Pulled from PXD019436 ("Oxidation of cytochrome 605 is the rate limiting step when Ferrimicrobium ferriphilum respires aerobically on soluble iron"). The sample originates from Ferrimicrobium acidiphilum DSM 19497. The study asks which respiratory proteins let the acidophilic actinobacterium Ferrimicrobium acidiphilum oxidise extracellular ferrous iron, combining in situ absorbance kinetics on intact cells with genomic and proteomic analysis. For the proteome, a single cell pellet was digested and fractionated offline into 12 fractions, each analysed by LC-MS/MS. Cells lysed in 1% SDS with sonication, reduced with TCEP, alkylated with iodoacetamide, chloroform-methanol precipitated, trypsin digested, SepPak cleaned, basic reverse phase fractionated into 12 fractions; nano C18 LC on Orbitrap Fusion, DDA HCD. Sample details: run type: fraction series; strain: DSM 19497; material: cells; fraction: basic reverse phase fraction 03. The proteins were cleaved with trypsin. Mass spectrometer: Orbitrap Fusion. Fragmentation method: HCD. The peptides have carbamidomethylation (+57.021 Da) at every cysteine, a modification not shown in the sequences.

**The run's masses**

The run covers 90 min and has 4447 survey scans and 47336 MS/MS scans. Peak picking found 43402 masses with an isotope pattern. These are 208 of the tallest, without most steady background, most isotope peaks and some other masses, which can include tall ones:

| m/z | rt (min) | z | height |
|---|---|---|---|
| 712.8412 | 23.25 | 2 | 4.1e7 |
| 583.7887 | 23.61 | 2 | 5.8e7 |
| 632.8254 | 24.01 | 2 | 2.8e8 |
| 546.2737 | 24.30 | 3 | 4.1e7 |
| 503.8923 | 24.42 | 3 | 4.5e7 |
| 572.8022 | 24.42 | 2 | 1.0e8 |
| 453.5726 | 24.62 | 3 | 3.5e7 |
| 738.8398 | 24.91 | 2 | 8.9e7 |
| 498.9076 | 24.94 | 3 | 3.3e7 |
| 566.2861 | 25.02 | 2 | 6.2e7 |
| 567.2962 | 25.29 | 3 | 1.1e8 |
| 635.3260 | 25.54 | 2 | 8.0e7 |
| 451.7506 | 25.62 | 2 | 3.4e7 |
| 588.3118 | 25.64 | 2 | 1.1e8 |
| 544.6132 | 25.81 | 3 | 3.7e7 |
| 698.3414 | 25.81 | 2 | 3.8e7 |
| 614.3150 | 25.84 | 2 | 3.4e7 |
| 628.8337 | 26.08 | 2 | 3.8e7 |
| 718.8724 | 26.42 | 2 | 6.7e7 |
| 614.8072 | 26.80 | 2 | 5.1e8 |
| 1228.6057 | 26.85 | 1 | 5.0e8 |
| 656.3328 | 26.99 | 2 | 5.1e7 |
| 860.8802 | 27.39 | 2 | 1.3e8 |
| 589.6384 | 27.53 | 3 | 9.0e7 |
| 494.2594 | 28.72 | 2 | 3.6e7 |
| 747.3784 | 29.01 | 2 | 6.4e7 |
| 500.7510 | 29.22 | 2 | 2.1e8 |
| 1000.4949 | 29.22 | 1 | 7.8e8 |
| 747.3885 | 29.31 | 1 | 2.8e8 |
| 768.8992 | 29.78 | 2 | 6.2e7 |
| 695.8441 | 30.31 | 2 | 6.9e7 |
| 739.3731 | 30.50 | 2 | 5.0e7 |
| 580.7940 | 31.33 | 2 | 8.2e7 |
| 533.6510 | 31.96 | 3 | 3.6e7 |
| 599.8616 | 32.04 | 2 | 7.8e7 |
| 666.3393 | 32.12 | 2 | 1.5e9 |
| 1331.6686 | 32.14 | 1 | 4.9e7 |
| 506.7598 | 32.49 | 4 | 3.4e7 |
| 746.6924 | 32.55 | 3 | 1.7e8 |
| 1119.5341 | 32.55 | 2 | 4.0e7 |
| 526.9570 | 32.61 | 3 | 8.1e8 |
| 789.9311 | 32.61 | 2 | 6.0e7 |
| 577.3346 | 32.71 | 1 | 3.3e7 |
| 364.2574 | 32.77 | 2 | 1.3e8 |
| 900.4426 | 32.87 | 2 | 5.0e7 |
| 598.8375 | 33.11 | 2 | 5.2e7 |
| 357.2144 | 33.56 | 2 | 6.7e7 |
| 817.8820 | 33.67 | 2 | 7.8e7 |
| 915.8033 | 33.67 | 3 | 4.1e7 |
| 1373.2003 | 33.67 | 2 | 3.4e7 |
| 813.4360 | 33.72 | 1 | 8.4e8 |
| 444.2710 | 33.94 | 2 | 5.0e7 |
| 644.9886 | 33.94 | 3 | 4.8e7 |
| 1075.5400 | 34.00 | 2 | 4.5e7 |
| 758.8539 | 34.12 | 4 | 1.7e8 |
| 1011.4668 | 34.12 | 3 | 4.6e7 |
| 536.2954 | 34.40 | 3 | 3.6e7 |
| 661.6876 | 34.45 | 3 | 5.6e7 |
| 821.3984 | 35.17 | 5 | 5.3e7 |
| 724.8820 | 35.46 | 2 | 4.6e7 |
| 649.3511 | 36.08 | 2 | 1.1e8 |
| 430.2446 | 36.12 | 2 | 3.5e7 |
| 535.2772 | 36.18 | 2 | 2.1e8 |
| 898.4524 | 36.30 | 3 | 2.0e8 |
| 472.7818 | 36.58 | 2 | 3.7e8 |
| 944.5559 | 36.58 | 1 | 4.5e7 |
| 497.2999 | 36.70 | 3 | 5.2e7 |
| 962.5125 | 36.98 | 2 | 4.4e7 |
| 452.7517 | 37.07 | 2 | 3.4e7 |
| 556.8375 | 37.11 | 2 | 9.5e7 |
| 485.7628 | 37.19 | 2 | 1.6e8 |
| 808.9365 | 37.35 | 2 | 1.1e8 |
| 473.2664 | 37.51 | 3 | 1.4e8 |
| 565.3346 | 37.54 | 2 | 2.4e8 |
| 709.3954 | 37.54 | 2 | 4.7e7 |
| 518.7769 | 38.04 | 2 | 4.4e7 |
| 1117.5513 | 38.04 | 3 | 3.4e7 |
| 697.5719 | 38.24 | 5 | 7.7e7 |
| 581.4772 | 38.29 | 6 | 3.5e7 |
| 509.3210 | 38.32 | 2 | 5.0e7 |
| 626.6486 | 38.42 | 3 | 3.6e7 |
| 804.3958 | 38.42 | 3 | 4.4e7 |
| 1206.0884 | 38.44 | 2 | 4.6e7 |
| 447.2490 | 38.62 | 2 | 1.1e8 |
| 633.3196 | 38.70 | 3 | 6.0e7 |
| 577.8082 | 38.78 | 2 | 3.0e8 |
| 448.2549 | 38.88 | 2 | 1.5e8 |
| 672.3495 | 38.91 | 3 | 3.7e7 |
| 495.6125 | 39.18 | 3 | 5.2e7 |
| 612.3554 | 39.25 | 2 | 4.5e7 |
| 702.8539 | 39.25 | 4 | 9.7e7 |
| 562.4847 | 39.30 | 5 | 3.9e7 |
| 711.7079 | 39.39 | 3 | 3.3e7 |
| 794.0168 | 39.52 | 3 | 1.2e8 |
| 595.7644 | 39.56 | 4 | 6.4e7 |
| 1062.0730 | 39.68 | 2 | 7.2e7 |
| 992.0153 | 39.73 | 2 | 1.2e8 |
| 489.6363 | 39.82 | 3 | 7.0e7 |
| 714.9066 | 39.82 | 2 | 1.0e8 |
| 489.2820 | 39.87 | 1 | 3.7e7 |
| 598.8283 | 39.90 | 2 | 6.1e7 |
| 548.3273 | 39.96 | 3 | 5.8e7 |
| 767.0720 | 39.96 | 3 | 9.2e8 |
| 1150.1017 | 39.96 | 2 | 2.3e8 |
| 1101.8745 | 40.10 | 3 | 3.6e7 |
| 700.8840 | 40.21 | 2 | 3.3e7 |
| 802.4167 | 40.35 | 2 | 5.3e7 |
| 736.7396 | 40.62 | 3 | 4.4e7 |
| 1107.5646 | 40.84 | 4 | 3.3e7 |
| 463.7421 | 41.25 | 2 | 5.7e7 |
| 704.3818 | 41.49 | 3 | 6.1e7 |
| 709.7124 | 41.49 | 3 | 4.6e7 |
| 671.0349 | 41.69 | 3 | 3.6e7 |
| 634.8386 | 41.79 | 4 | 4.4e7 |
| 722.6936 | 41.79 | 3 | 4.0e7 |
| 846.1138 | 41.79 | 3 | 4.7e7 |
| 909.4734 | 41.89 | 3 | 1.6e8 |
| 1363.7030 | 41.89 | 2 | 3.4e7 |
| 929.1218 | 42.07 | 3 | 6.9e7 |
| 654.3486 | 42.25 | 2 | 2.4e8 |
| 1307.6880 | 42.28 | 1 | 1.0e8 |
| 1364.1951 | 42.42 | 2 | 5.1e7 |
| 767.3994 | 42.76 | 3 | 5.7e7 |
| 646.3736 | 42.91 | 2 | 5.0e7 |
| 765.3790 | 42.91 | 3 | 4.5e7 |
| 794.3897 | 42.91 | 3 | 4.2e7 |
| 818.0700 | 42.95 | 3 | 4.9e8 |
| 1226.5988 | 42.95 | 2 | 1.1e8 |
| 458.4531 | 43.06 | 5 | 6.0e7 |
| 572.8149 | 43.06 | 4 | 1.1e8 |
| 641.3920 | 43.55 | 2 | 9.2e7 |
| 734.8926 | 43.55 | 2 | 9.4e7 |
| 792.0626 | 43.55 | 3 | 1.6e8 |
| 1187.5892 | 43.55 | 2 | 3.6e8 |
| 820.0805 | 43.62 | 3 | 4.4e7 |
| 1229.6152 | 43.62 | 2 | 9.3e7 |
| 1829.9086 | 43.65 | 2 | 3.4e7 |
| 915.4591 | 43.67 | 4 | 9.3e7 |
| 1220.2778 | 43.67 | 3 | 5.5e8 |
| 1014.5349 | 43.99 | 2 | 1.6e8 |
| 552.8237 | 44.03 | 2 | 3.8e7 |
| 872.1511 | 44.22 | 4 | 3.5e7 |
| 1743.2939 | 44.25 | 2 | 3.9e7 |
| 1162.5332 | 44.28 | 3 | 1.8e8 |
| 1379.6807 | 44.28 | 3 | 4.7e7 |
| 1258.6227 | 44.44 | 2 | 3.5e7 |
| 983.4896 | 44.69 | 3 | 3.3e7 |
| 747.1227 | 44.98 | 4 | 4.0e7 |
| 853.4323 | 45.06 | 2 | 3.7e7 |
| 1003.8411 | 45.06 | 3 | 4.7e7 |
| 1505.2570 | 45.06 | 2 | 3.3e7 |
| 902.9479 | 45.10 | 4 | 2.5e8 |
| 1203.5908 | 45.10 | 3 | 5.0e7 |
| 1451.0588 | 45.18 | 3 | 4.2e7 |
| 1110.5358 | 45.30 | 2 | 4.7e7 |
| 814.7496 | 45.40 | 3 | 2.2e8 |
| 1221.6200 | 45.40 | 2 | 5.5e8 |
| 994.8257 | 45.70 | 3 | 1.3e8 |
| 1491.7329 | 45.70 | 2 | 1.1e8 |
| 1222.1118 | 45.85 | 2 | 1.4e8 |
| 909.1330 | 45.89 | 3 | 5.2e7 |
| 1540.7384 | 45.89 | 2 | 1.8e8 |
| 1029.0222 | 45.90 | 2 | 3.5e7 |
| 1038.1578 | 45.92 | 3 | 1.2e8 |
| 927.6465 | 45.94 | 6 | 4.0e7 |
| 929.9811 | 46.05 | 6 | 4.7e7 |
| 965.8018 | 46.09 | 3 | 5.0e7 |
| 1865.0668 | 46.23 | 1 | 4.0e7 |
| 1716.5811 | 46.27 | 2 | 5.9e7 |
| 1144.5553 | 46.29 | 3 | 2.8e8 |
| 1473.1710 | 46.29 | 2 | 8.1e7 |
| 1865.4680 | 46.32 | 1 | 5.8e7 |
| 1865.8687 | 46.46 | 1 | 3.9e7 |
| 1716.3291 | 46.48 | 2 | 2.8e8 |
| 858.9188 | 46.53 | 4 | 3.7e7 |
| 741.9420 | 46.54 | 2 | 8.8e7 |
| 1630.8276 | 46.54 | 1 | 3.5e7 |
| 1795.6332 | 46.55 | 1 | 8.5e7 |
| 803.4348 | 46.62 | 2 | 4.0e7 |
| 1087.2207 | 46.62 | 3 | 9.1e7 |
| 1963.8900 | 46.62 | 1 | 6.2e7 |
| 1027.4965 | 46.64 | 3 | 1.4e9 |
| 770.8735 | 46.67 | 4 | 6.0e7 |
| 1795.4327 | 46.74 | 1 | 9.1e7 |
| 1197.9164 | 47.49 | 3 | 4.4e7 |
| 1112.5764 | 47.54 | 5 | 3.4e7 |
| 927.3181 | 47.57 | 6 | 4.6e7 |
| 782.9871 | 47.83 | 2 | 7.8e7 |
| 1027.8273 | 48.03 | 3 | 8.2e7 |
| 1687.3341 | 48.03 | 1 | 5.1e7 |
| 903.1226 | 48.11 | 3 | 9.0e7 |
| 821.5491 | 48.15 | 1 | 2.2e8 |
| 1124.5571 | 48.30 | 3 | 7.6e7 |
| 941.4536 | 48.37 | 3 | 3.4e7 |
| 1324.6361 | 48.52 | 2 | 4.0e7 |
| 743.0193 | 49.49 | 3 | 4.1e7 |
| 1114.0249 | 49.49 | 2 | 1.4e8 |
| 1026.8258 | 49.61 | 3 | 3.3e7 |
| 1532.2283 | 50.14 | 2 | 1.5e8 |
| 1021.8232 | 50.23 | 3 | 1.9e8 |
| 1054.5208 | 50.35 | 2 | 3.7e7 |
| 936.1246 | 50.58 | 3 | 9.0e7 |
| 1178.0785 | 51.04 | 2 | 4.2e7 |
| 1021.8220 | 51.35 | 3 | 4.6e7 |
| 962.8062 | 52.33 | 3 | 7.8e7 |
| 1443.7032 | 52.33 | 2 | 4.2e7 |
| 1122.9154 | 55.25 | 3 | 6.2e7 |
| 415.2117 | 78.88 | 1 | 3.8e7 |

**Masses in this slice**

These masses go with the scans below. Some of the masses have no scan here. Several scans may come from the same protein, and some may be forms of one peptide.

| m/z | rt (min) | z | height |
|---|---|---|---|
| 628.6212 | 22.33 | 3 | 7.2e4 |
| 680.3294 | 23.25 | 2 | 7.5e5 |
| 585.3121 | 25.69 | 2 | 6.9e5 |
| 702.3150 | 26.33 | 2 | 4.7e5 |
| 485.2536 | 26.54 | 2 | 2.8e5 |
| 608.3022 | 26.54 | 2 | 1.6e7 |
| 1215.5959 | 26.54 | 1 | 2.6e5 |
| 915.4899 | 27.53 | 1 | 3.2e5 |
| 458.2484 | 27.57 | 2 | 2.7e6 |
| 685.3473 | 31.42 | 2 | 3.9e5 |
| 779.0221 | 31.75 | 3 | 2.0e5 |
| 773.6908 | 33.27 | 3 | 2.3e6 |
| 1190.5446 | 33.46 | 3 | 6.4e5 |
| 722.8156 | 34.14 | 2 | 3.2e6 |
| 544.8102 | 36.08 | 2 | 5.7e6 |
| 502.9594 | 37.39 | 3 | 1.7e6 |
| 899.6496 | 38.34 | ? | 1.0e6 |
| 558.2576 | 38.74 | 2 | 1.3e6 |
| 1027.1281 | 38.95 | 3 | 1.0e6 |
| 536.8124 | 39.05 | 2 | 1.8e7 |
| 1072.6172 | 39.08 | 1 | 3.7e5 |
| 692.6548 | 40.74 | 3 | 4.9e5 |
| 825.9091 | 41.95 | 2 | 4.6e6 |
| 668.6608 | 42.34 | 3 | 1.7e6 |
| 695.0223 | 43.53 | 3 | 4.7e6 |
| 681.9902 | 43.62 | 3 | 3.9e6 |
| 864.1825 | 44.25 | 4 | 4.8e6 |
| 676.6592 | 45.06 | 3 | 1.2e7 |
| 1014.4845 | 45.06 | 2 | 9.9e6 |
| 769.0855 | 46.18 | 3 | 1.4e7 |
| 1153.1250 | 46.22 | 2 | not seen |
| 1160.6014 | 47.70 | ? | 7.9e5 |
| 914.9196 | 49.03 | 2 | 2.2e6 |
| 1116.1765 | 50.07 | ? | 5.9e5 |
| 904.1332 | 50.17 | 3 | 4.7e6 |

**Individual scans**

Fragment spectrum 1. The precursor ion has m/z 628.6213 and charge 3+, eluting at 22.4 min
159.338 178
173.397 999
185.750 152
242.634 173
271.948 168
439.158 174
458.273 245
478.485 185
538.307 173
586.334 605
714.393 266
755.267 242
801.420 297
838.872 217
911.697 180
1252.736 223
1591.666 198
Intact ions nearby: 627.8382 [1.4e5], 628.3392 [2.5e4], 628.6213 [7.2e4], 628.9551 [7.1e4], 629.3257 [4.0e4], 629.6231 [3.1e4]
Putative IDs:
1. DTHGNDDIGSASGAGAVSPR (0.90)
Source protein: Potassium-transporting ATPase ATP-binding subunit (kdpB1, A0A0D8FTC7)
Peak assignments: y6 586.334; y9 801.420; y8 714.393; y4 458.273; b7 755.267

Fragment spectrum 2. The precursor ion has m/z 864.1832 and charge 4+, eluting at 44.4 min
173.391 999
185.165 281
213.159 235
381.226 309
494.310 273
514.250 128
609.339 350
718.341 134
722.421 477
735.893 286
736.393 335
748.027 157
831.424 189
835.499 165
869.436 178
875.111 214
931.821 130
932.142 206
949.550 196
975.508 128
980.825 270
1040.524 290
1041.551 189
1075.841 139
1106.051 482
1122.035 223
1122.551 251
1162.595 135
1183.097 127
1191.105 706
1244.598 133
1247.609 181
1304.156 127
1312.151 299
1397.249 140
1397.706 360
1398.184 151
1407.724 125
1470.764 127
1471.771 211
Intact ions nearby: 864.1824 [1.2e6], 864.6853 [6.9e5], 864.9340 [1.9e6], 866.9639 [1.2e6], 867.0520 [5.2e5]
Putative IDs:
1. VLDDAFGINQGLMTTVHAYTNDQNLLDLPHK (0.99)
Source protein: Glyceraldehyde-3-phosphate dehydrogenase 2 (gap2, A0A0D8FX59)
Peak assignments: y21^2 1191.105; y19^2 1106.051; y6 722.421; y5 609.339; y3 381.226; y23^2 1312.151; y18^2 1040.524; a2 185.165; y4 494.310; y26^3 980.825; b21-H2O^2 1122.551; b2 213.159; y23^3 875.111; y8 949.550; b8 831.424; y7 835.499; y20^2 1162.595; b7 718.341; b23-NH3^2 1244.598; y25^3 931.821; b5 514.250; y26^2 1470.764; y12 1407.724

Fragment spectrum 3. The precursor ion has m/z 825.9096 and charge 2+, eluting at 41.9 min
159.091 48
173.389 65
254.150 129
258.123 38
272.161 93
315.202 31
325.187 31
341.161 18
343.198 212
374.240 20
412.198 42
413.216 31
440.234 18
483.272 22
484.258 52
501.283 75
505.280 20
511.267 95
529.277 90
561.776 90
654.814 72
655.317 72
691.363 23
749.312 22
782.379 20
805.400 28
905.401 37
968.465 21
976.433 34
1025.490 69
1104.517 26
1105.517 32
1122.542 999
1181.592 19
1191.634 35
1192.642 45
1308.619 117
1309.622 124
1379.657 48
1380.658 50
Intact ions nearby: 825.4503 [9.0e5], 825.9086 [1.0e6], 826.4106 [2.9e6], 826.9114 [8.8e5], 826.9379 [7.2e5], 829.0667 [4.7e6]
Putative IDs:
1. ATVAWPGYNWMGVAK (0.99)
Source protein: Enoyl-[acyl-carrier-protein] reductase [NADH] (inhA, A0A0D8FYU6)
Peak assignments: y10 1122.542; b4 343.198; b3-H2O 254.150; y11 M+1 1309.622; y11 1308.619; b5-H2O 511.267; b3 272.161; y10^2 561.776; b5 529.277; a5 501.283; y11^2 M+1 655.317; y11^2 654.814; y9 1025.490; y12 M+1 1380.658; y12 1379.657; Imm-W 159.091; internal AWPG 412.198; internal AW 258.123; y10-NH3 1105.517; a4 315.202; b4-H2O 325.187; y7 805.400; y6 691.363; internal PGYNWM 749.312; y8 968.465; y5 505.280; y4 374.240; internal WPG 341.161

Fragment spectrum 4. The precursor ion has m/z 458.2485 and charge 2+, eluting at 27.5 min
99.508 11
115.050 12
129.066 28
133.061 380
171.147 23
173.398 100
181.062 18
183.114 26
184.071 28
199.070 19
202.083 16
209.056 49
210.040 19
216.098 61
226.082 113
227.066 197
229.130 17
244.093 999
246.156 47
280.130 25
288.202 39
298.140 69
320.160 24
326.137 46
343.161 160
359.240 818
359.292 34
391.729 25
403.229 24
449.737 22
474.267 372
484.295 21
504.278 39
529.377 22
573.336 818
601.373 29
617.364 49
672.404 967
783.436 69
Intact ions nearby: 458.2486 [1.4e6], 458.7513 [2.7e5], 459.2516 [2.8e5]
Putative IDs:
1. DQVVDLRA (0.99)
Source protein: Adenylosuccinate synthetase (purA, A0A0D8FY96)
Peak assignments: b2 244.093; y6 672.404; y3 359.240; y5 573.336; y4 474.267; b2-NH3 227.066; b3 343.161; b2-H2O 226.082; y7-NH3 783.436; a2 216.098; y2 246.156; b3-NH3 326.137; y7-H2O^2 391.729; prec-NH3^2 449.737; y2-NH3 229.130

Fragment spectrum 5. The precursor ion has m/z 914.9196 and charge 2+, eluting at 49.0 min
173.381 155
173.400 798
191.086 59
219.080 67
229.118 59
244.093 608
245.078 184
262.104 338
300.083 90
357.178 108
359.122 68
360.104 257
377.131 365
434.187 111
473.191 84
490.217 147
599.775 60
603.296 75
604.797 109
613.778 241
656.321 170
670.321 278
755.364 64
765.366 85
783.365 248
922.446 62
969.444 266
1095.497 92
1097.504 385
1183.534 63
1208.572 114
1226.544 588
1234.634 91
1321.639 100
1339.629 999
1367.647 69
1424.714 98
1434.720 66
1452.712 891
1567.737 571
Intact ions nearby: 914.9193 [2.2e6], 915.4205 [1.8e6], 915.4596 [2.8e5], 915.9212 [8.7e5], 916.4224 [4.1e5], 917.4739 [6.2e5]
Putative IDs:
1. MSGWLAHWQELLDQD (0.99)
Source protein: Citrate synthase (aarA, A0A0D8FWD8)
Peak assignments: b11 1339.629; b12 1452.712; y2-H2O 244.093; b10 1226.544; b13 1567.737; b9 1097.504; y3 377.131; y2 262.104; b11^2 670.321; b8 969.444; y3-NH3 360.104; b7 783.365; b10^2 613.778; y2-NH3 245.078; y4 490.217; internal LDQ 357.178; a12 1424.714; y4-NH3 473.191; y5 603.296; y11 1367.647; y3-H2O 359.122; b2 219.080; b12-H2O 1434.720; a7 755.364; y9 1183.534; a2 191.086; internal LD 229.118

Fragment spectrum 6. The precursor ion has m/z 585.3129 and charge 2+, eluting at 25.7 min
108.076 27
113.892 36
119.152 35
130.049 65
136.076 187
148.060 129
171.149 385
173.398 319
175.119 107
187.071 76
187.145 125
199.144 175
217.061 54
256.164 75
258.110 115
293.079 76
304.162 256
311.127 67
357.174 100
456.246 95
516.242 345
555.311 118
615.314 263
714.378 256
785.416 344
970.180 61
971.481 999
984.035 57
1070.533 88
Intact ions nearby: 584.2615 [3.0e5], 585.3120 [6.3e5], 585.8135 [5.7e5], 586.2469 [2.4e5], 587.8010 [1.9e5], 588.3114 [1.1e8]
Putative IDs:
1. VVGEAVVPDER (0.99)
Source protein: Ribosome-binding ATPase YchF (ychF, A0A0D8FXZ4)
Peak assignments: y9 971.481; a2 171.149; y4 516.242; y7 785.416; y5 615.314; y6 714.378; y2 304.162; b2 199.144; b6 555.311; internal GEA 258.110; y1 175.119; internal VGEA 357.174; b5 456.246; internal GE 187.071; b3 256.164

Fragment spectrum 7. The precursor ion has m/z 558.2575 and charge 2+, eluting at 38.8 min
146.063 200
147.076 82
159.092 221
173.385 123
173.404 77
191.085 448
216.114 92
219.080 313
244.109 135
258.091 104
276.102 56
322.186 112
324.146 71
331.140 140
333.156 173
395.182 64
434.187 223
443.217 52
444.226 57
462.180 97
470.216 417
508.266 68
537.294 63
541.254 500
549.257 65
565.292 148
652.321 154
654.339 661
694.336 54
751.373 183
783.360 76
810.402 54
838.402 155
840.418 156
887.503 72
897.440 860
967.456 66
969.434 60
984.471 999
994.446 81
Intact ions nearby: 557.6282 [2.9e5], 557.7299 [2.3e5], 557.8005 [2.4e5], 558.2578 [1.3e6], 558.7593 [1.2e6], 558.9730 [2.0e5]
Relative to scan 5, this peptide measures about 713.32 Da lighter. Shared peaks include scan 5's b2, b7 and b8. Moved by the same mass: that scan's y9 to 470.216 (y3 here), y11 to 654.339 (y5 here).
Putative IDs:
1. MSGWLAHWQ (0.99)
Source protein: Citrate synthase (aarA, A0A0D8FWD8)
Peak assignments: y8 984.471; y7 897.440; y5 654.339; y4 541.254; a2 191.085; y3 470.216; b2 219.080; a4 434.187; Imm-W 159.092; y2 333.156; y6 840.418; internal SGW 331.140; internal GW 244.109; internal LAH 322.186; b3-H2O 258.091; b4 462.180; internal GW-CO 216.114; y1 147.076; b7 783.360; internal HW 324.146; internal WLAH 508.266; prec-H2O^2 549.257; internal AHW 395.182; b8 969.434; internal SGWL 444.226; b3 276.102

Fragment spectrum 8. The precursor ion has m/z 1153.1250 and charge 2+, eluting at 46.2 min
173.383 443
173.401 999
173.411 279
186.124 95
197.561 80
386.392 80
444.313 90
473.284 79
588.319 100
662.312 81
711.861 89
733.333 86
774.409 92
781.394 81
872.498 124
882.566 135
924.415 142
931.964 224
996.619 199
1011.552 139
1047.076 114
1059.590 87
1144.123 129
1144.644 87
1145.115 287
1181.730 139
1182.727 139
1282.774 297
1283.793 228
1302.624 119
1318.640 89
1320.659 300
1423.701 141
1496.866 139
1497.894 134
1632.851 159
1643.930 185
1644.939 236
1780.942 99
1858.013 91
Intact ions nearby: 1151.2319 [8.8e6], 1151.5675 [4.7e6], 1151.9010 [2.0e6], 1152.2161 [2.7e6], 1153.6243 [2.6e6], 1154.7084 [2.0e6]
Putative IDs:
1. NVAYDVFDVTGKNPLLDIALK (0.90)
Source protein: Citrate synthase (aarA, A0A0D8FWD8)
Peak assignments: y12 1282.774; y15 M+1 1644.939; y9 996.619; y15 1643.930; b8 924.415; b13 1423.701; y11 M+1 1182.727; y14 1496.866; y11 1181.730; y8 882.566; prec-H2O^2 1144.123; a2 186.124; y17 1858.013; y4 444.313; b6 662.312

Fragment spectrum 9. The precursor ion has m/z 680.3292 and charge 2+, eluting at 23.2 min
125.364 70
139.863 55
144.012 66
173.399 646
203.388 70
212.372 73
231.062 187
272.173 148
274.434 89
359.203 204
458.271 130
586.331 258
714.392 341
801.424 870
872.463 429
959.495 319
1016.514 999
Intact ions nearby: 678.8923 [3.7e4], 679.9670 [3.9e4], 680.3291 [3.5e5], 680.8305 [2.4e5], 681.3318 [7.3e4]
Relative to scan 1, this peptide measures about 524.20 Da lighter. The peaks in common include scan 1's y4, y6, y8 and y9. Moved by the same mass: that scan's b7 to 231.062 (b2 here).
Putative IDs:
1. DDIGSASGAGAVSPR (0.99)
Source protein: Potassium-transporting ATPase ATP-binding subunit (kdpB1, A0A0D8FTC7)
Peak assignments: y12 1016.514; y9 801.424; y10 872.463; y8 714.392; y11 959.495; y6 586.331; y3 359.203; b2 231.062; y2 272.173; y4 458.271

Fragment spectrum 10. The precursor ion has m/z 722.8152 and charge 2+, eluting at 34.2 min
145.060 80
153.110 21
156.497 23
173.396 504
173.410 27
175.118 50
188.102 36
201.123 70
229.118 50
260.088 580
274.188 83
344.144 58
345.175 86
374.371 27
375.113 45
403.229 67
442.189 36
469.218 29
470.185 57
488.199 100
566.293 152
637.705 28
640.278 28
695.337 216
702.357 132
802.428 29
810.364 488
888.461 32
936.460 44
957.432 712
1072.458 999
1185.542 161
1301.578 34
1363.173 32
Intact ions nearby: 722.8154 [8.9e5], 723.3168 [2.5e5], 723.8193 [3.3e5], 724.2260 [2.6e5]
Putative IDs:
1. SGDLDFDEYEVR (0.99)
Source protein: DUF1707 domain-containing protein (FEAC_01190, A0A0D8FYZ4)
Peak assignments: y8 1072.458; y7 957.432; b3 260.088; y6 810.364; y5 695.337; y9 1185.542; y4 566.293; b5 488.199; y2 274.188; b2 145.060; internal DL-CO 201.123; y3 403.229; internal DLD 344.144; b5-H2O 470.185; internal DL 229.118; y1 175.118

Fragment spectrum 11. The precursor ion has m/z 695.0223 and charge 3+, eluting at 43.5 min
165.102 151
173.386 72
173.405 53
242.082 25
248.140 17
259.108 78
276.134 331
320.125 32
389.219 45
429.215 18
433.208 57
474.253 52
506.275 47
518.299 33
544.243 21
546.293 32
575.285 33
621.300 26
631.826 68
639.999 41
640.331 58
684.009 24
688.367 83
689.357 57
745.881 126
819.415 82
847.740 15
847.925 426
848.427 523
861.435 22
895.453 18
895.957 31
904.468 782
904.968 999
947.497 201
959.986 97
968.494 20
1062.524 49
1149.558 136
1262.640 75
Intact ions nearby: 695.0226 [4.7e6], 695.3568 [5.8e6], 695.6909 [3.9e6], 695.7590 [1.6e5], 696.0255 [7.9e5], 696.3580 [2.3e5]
Putative IDs:
1. FQLGFDILSDPTKDVMTR (0.99)
Source protein: thioredoxin-dependent peroxiredoxin (bcp2, A0A0D8FSH8)
Peak assignments: y15^2 M+1 848.427; y15^2 847.925; b2 276.134; y8 947.497; y10 1149.558; y13^2 745.881; y17-NH3^2 959.986; y12^2 688.367; y14^2 819.415; b2-NH3 259.108; y11 1262.640; y11^2 631.826; internal LGFD 433.208; y8^2 474.253; y9 1062.524; y4 506.275; b3 389.219; y10^2 575.285; internal GFD 320.125; y16-NH3^2 895.957; y5 621.300; y17^2 968.494; b16-H2O^2 895.453; b4-NH3 429.215; a2 248.140

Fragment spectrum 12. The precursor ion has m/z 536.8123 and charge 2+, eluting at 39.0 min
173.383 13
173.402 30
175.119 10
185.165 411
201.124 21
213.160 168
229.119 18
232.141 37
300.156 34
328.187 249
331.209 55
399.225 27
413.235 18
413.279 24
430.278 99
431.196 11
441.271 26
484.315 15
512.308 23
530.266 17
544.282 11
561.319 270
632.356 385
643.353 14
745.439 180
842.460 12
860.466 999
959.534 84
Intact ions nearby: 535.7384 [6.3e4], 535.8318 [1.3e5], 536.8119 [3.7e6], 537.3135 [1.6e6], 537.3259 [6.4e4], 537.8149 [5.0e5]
Putative IDs:
1. LVDLAMVVGR (0.99)
Source protein: Glyceraldehyde-3-phosphate dehydrogenase 2 (gap2, A0A0D8FX59)
Peak assignments: y8 860.466; a2 185.165; y6 632.356; y5 561.319; b3 328.187; y7 745.439; b2 213.160; y4 430.278; y9 959.534; y3 331.209; y2 232.141; internal DLA 300.156; internal VDLA 399.225; b4 441.271; a4 413.279; b5 512.308; internal DL-CO 201.124; internal DL 229.119; a5 484.315; b6 643.353; y8-H2O 842.460; internal DLAM 431.196; y1 175.119

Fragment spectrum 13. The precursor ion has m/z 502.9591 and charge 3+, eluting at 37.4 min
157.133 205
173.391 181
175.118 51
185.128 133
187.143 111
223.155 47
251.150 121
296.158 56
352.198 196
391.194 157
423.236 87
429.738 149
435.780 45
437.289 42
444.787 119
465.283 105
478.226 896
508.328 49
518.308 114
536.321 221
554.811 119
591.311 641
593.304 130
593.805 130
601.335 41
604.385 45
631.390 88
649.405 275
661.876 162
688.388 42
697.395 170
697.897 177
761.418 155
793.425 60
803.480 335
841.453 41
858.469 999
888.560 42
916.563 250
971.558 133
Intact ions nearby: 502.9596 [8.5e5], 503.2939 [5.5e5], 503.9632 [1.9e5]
Putative IDs:
1. LATIHLPGILSSQ(deam)R (0.98)
Source protein: Orc1-like AAA ATPase domain-containing protein (FEAC_20330, A0A0D8FSQ2)
Peak assignments: y8 858.469; y4 478.226; y5 591.311; b8 803.480; b6 649.405; b9 916.563; b5 536.321; a2 157.133; internal TIH 352.198; y13^2 M+1 697.897; y13^2 697.395; y12^2 661.876; y3 391.194; y7 761.418; y8^2 429.738; b2 185.128; y9 971.558; internal IH 251.150; y10^2 554.811; b5-H2O 518.308; internal TIHL 465.283; b6-H2O 631.390; internal ATIH 423.236; y5^2 296.158; y1 175.118; a5 508.328; internal IH-CO 223.155; y13-H2O^2 688.388

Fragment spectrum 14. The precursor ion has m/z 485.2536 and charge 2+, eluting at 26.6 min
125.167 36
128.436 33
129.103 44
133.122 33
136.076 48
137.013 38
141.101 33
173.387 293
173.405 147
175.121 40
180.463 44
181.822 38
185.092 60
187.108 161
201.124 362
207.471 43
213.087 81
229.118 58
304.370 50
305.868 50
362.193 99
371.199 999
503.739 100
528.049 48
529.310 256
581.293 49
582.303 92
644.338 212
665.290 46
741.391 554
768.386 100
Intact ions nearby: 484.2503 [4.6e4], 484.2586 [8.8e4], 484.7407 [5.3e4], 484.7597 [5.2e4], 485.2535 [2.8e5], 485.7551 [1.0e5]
Putative IDs:
1. DLPDSGPIR (0.98)
Source protein: histidine kinase (cheA, A0A0D8FUG2)
Peak assignments: y7^2 371.199; y7 741.391; a2 201.124; y5 529.310; y6 644.338; y7-H2O^2 362.193; internal PD 213.087; internal PD-CO 185.092; b2 229.118; y1 175.121

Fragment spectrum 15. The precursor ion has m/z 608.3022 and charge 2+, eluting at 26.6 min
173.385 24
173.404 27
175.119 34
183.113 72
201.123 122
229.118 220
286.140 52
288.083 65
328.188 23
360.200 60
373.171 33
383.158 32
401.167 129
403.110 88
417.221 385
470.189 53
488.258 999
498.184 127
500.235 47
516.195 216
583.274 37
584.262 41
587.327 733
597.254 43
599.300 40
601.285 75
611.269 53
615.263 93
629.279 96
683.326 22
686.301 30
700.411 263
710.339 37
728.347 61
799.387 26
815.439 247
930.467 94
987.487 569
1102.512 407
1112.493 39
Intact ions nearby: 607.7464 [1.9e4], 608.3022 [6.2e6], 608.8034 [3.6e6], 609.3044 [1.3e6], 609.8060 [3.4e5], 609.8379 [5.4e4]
Putative IDs:
1. LDGDDLVAGGQR (0.99)
Source protein: Glyceraldehyde-3-phosphate dehydrogenase 2 (gap2, A0A0D8FX59)
Peak assignments: y5 488.258; y6 587.327; y10 987.487; y11 1102.512; y4 417.221; y7 700.411; y8 815.439; b2 229.118; b5 516.195; b4 401.167; b5-H2O 498.184; a2 201.123; b6 629.279; y9 930.467; internal DGDD 403.110; a6 601.285; internal DGD 288.083; b7 728.347; y3 360.200; b6-H2O 611.269; b3 286.140; prec-H2O^2 599.300; b7-H2O 710.339; y1 175.119; a4 373.171; b4-H2O 383.158; b8 799.387; internal DLV 328.188

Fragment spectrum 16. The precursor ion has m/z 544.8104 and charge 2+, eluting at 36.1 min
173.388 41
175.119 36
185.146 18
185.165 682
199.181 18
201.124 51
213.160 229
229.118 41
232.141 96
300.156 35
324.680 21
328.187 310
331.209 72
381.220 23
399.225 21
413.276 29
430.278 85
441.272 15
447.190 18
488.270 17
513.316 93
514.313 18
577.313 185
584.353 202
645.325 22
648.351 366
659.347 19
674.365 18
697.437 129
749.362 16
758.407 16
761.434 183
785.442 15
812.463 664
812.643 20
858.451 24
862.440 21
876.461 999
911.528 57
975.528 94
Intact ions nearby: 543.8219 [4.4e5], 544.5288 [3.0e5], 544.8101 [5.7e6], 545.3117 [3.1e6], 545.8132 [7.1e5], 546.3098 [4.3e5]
Compared with scan 12, the neutral mass is about 16.00 Da heavier. Recurring here: scan 12's b2, b3, b4, y1, y2, y3 and y4. Shifted by that mass: scan 12's b6 to 659.347, y5 to 577.313, y6 to 648.351, y7 to 761.434, y8 to 876.461.
Putative IDs:
1. LVDLAM(ox)VVGR (0.99)
Source protein: Glyceraldehyde-3-phosphate dehydrogenase 2 (gap2, A0A0D8FX59)
Peak assignments: y8 876.461; a2 185.165; y8-CH4SO 812.463; y6 648.351; b3 328.187; b2 213.160; y6-CH4SO 584.353; y5 577.313; y7 761.434; y7-CH4SO 697.437; y2 232.141; y9 975.528; y5-CH4SO 513.316; y4 430.278; y3 331.209; y9-CH4SO 911.528; internal DL-CO 201.124; internal DL 229.118; y1 175.119; internal DLA 300.156; a4 413.276; y8-H2O 858.451; y7^2 381.220; internal VDLA 399.225; y6^2 324.680; b6 659.347; internal DLAM(ox) 447.190; y9^2 488.270; b7 758.407; b4 441.272

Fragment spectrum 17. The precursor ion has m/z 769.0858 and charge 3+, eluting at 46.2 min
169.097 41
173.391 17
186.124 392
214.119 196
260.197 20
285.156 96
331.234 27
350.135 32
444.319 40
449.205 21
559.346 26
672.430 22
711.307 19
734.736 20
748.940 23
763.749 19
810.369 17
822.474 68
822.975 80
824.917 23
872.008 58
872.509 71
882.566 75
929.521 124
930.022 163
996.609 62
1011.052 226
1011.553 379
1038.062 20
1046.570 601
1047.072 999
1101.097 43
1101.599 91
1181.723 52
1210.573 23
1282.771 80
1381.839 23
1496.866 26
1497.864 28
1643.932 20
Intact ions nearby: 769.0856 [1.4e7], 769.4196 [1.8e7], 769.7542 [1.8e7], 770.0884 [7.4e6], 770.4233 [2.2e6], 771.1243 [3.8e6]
The same neutral mass as scan 8, at another charge and at about the same time. Recurring here: scan 8's y4, y8, y9, y11, y12, y14 and y15.
Putative IDs:
1. NVAYDVFDVTGKNPLLDIALK (0.99)
Source protein: Citrate synthase (aarA, A0A0D8FWD8)
Peak assignments: y19^2 M+1 1047.072; y19^2 1046.570; a2 186.124; y18^2 M+1 1011.553; y18^2 1011.052; b2 214.119; y17^2 M+1 930.022; y17^2 929.521; b3 285.156; y15^2 M+1 822.975; y12 1282.771; y8 882.566; y16^2 M+1 872.509; y15^2 822.474; y9 996.609; y16^2 872.008; y11 1181.723; y4 444.319; internal AYD 350.135; y14 M+1 1497.864; y3 331.234; y14 1496.866; y5 559.346; y14^2 748.940; y13 1381.839; y6 672.430; internal VAYD 449.205; y2 260.197; y15 1643.932; y19-NH3^2 1038.062

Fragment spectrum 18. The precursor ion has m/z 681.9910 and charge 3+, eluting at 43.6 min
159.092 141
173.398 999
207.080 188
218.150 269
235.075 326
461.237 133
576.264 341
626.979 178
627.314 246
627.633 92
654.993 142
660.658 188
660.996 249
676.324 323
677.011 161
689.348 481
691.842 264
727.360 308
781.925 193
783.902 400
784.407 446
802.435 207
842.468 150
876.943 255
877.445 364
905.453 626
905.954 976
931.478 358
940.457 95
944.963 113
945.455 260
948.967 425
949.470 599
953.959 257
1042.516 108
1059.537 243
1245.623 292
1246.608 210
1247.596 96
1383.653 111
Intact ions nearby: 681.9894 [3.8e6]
Putative IDs:
1. M(ox)SGWLAHWQELLDQDAK (0.99)
Source protein: Citrate synthase (aarA, A0A0D8FWD8)
Peak assignments: y15^2 M+1 905.954; y15^2 905.453; y16^2 M+1 949.470; y6 689.348; y13^2 M+1 784.407; y16^2 948.967; y13^2 783.902; y14^2 M+1 877.445; y8 931.478; y5 576.264; b2 235.075; prec-NH3^3 676.324; y12^2 727.360; y10 1245.623; y2 218.150; y11^2 691.842; y14^2 876.943; prec-CH4SO^3 M+1 660.996; y9 1059.537; y7 802.435; prec-CH4SO^3 660.658; a2 207.080; Imm-W 159.092; y4 461.237; y9-NH3 1042.516; y16-NH3^2 940.457

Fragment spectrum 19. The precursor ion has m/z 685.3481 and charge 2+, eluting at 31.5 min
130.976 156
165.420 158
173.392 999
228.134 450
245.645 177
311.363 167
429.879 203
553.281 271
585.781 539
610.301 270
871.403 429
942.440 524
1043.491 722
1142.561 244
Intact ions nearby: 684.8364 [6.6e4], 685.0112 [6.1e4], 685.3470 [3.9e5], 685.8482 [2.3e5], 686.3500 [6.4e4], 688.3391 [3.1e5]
Putative IDs:
1. LNVTANFGSQYR (0.99)
Source protein: Orc1-like AAA ATPase domain-containing protein (FEAC_20330, A0A0D8FSQ2)
Peak assignments: y9 1043.491; y8 942.440; b2 228.134; y7 871.403; y4 553.281; y5 610.301; y10 1142.561

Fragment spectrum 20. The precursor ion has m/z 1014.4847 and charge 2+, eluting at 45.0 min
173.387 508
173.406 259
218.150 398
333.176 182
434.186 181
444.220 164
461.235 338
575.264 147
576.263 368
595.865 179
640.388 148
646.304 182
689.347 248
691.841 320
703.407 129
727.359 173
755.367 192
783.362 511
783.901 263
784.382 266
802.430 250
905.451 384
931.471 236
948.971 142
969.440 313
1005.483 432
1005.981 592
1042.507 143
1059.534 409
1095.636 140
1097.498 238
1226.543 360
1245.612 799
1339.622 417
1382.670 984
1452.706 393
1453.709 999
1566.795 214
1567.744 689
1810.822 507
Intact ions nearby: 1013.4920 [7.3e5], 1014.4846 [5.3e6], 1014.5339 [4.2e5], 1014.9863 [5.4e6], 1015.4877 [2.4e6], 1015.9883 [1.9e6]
Compared with scan 18, this peptide measures about 16.00 Da lighter. Shared peaks include that scan's y8, y9, y10, y11^2, y12^2, y13^2, y15^2 and y16^2.
Putative IDs:
1. MSGWLAHWQELLDQDAK (0.99)
Source protein: Citrate synthase (aarA, A0A0D8FWD8)
Peak assignments: y12 1453.709; y11 1382.670; y10 1245.612; b13 1567.744; prec-NH3^2 1005.981; b7 783.362; b15 1810.822; prec-H2O^2 1005.483; b11 1339.622; y9 1059.534; y2 218.150; b12 1452.706; y15^2 905.451; y5 576.263; b10 1226.543; y4 461.235; y11^2 691.841; b8 969.440; y13^2 783.901; y7 802.430; y6 689.347; b9 1097.498; y8 931.471; y13 1566.795; a7 755.367; y3 333.176; b6 646.304; y12^2 727.359; b5 575.264; y9-NH3 1042.507; y16^2 948.971

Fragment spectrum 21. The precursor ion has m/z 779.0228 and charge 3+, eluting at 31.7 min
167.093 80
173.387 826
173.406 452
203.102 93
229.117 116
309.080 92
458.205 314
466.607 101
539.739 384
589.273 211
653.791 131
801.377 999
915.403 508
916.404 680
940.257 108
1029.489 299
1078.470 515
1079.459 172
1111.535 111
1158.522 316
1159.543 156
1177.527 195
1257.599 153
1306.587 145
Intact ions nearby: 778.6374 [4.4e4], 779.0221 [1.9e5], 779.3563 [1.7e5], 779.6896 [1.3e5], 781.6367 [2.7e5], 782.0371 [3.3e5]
Putative IDs:
1. RM(ox)PGAADEAYVEIDPDN(deam)GEIR (0.45)
2. RMP(ox)GAADEAYVEIDPDN(deam)GEIR (0.40)
Source protein: Transcription termination/antitermination protein NusA (nusA, A0A0D8FWS4), if the peptide is right
Peak assignments for the first candidate: y7 801.377; y8 916.404; b10 1078.470; b9 915.403; b10^2 539.739; y10 1158.522; b9^2 458.205; y9 1029.489; b11^2 589.273; b11 1177.527; b11-H2O 1159.543; y11 1257.599; b12 1306.587; b12^2 653.791; internal VE 229.117

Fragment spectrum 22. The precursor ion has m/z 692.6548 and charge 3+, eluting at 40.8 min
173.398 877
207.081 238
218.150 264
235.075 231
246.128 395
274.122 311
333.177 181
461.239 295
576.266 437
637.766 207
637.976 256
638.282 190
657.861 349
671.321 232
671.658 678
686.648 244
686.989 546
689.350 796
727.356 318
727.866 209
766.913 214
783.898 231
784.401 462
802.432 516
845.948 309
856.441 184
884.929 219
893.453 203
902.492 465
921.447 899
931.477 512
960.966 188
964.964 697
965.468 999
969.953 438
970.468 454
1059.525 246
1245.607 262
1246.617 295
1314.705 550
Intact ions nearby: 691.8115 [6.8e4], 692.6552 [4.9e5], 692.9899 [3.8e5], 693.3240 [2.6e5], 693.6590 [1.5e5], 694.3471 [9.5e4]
Against scan 18, the neutral mass is about 31.99 Da heavier. Shared peaks include scan 18's y5, y6, y7, y8, y9, y10, y12^2 and y13^2. Moved by the same mass, divided by the ion's charge: scan 18's y15^2 to 921.447, y16^2 to 964.964.
Putative IDs:
1. M(ox)SGW(diox)LAHWQELLDQDAK (0.85)
Source protein: Citrate synthase (aarA, A0A0D8FWD8)
Peak assignments: y16^2 M+1 965.468; y15^2 921.447; y6 689.350; y16^2 964.964; prec-NH3^3 686.989; y7 802.432; y8 931.477; y5 576.266; y12^2 727.356; y4 461.239; y10 M+1 1246.617; y2 218.150; y10 1245.607; y9 1059.525; prec-H2O^3 686.648; a2 207.081; prec-CH4SO^3 671.321; y13^2 783.898; b2 235.075; b10^2 637.766; y3 333.177

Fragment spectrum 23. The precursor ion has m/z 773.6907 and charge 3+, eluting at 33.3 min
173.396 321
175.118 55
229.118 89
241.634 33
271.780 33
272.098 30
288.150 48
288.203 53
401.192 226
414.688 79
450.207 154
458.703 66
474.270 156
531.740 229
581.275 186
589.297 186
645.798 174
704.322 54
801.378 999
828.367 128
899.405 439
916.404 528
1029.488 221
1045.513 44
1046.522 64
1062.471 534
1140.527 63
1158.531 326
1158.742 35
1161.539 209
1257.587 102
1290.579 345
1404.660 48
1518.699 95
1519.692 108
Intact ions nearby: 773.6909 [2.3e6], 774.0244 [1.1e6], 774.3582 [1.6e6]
Putative IDs:
1. RMPGAADEAYVEIDPDN(deam)GEIR (0.99)
Source protein: Transcription termination/antitermination protein NusA (nusA, A0A0D8FWS4)
Peak assignments: y7 801.378; b10 1062.471; y8 916.404; b9 899.405; b12 1290.579; y10 1158.531; b10^2 531.740; y7^2 401.192; y9 1029.488; b11 1161.539; b11^2 581.275; y5 589.297; b12^2 645.798; y4 474.270; b9^2 450.207; b8 828.367; b14 M+1 1519.692; b14 1518.699; internal VE 229.118; b8^2 414.688; y8^2 458.703; y10-H2O 1140.527; y1 175.118; y6 704.322; y2 288.203; b2 288.150

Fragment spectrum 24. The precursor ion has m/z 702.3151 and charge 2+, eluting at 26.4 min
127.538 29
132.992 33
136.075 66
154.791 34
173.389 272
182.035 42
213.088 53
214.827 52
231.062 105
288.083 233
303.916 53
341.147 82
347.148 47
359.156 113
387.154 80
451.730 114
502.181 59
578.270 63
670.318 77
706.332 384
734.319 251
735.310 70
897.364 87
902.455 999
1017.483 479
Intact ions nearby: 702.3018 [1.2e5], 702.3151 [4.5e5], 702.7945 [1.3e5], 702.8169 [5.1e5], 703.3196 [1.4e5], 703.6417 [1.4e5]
Putative IDs:
1. DDGVDPVGACVGSR (0.90)
Source protein: Transcription termination/antitermination protein NusA (nusA, A0A0D8FWS4)
Peak assignments: y9 902.455; y10 1017.483; y7 706.332; b3 288.083; y9^2 451.730; a4 359.156; b2 231.062; b4 387.154; y5 578.270; b5 502.181; internal DP 213.088

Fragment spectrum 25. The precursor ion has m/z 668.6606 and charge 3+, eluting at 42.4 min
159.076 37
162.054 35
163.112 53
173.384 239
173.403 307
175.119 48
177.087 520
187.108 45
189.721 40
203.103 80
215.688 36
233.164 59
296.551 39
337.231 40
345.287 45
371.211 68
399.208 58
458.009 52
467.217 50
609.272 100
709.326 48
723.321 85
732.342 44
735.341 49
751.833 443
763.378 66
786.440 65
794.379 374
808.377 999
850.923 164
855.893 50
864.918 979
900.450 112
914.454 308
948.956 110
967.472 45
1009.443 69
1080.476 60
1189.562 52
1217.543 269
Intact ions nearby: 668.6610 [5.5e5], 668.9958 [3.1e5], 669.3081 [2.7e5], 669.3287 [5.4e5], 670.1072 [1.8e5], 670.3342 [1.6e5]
Putative IDs:
1. FLEGFHYDAHPMGILVSA (0.90)
Source protein: Citrate synthase (aarA, A0A0D8FWD8)
Peak assignments: b14^2 808.377; b15^2 864.918; y2 177.087; b13^2 751.833; b16^2 914.454; b10 1217.543; b17-H2O^2 948.956; b10^2 609.272; b12^2 723.321; b8 1009.443; b9 1080.476; a2 233.164; internal PMGI 399.208; internal VS 187.108; y2-H2O 159.076

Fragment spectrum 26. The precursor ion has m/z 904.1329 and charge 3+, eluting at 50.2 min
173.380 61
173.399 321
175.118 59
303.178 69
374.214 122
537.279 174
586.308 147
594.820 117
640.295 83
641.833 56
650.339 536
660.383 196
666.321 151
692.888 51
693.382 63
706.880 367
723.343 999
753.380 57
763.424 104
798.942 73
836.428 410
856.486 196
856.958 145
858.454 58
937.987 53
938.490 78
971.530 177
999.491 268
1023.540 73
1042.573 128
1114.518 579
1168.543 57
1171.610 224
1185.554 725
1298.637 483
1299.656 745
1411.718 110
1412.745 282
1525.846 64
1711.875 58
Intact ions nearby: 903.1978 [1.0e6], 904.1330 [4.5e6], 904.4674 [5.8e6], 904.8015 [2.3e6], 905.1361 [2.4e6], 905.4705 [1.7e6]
Putative IDs:
1. IYNRLPVDAEQILADYLGEYAQR (0.99)
Source protein: Adenylosuccinate synthetase (purA, A0A0D8FY96)
Peak assignments: y6 723.343; y10 1185.554; y9 1114.518; b11^2 650.339; y11 1298.637; y7 836.428; b12^2 706.880; b12 1412.745; y8 999.491; b10 1171.610; b5 660.383; b8 971.530; y4 537.279; y5 666.321; b10^2 586.308; b9 1042.573; y3 374.214; y12 1411.718; b13^2 763.424; internal PVDAEQ 640.295; b16^2 M+1 938.490; b14^2 798.942; y2 303.178; b13 1525.846; y1 175.118; b16^2 937.987

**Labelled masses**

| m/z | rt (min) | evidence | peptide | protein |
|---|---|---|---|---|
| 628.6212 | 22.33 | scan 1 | DTHGNDDIGSASGAGAVSPR | kdpB1 |
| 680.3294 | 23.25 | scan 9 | DDIGSASGAGAVSPR | kdpB1 |
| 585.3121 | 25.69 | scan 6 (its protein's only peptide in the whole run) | VVGEAVVPDER | ychF (rests on one peptide) |
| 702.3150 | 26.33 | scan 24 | DDGVDPVGACVGSR | nusA |
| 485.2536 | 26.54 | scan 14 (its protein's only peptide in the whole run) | DLPDSGPIR | cheA (rests on one peptide) |
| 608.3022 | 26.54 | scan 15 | LDGDDLVAGGQR | gap2 |
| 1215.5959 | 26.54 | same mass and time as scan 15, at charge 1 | LDGDDLVAGGQR | gap2 |
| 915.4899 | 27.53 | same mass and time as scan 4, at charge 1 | DQVVDLRA | purA |
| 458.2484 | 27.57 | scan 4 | DQVVDLRA | purA |
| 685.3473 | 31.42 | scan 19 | LNVTANFGSQYR | Orc1-like AAA ATPase domain-containing protein (A0A0D8FSQ2) |
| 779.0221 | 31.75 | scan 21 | RM(ox)PGAADEAYVEIDPDN(deam)GEIR (only a guess) | nusA, if the peptide is right |
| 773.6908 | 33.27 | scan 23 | RMPGAADEAYVEIDPDN(deam)GEIR | nusA |
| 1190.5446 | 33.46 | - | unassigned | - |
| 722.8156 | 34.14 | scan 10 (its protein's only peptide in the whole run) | SGDLDFDEYEVR | DUF1707 domain-containing protein (A0A0D8FYZ4) (rests on one peptide) |
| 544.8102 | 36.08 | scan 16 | LVDLAM(ox)VVGR | gap2 |
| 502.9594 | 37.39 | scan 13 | LATIHLPGILSSQ(deam)R | Orc1-like AAA ATPase domain-containing protein (A0A0D8FSQ2) |
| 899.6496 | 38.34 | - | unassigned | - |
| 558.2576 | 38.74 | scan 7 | MSGWLAHWQ | aarA |
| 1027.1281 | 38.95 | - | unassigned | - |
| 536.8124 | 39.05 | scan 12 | LVDLAMVVGR | gap2 |
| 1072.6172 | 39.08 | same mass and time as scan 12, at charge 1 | LVDLAMVVGR | gap2 |
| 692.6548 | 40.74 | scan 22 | M(ox)SGW(diox)LAHWQELLDQDAK | aarA |
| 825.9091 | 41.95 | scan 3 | ATVAWPGYNWMGVAK | inhA |
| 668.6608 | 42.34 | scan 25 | FLEGFHYDAHPMGILVSA | aarA |
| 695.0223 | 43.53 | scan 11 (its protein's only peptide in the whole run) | FQLGFDILSDPTKDVMTR | bcp2 (rests on one peptide) |
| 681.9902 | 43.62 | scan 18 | M(ox)SGWLAHWQELLDQDAK | aarA |
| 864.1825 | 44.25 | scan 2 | VLDDAFGINQGLMTTVHAYTNDQNLLDLPHK | gap2 |
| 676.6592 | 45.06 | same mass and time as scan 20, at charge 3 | MSGWLAHWQELLDQDAK | aarA |
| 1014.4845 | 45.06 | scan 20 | MSGWLAHWQELLDQDAK | aarA |
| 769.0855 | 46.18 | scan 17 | NVAYDVFDVTGKNPLLDIALK | aarA |
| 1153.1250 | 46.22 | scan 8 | NVAYDVFDVTGKNPLLDIALK | aarA |
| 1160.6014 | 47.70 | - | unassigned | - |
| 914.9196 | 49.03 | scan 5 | MSGWLAHWQELLDQD | aarA |
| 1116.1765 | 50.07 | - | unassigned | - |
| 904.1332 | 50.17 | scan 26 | IYNRLPVDAEQILADYLGEYAQR | purA |

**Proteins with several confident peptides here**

- Scans 1 and 9: 2 peptides of Potassium-transporting ATPase ATP-binding subunit (kdpB1, A0A0D8FTC7). These scans cover residues 18-37 of its 716 residues.
- Scans 2, 12, 15 and 16: 3 peptides of Glyceraldehyde-3-phosphate dehydrogenase 2 (gap2, A0A0D8FX59). These scans cover residues 61-72, 164-194 and 329-338 of its 343 residues.
- Scans 4 and 26: 2 peptides of Adenylosuccinate synthetase (purA, A0A0D8FY96). These scans cover residues 174-196 and 419-426 of its 426 residues.
- Scans 5, 7, 8, 17, 18, 20, 22 and 25: 5 peptides of Citrate synthase (aarA, A0A0D8FWD8). These scans cover residues 119-136, 317-337 and 384-400 of its 422 residues.
- Scans 13 and 19: 2 peptides of Orc1-like AAA ATPase domain-containing protein (FEAC_20330, A0A0D8FSQ2). These scans cover residues 83-96 and 325-336 of its 398 residues.
- Scans 23 and 24: 2 peptides of Transcription termination/antitermination protein NusA (nusA, A0A0D8FWS4). These scans cover residues 40-60 and 222-235 of its 387 residues. Scan 21 may belong here too.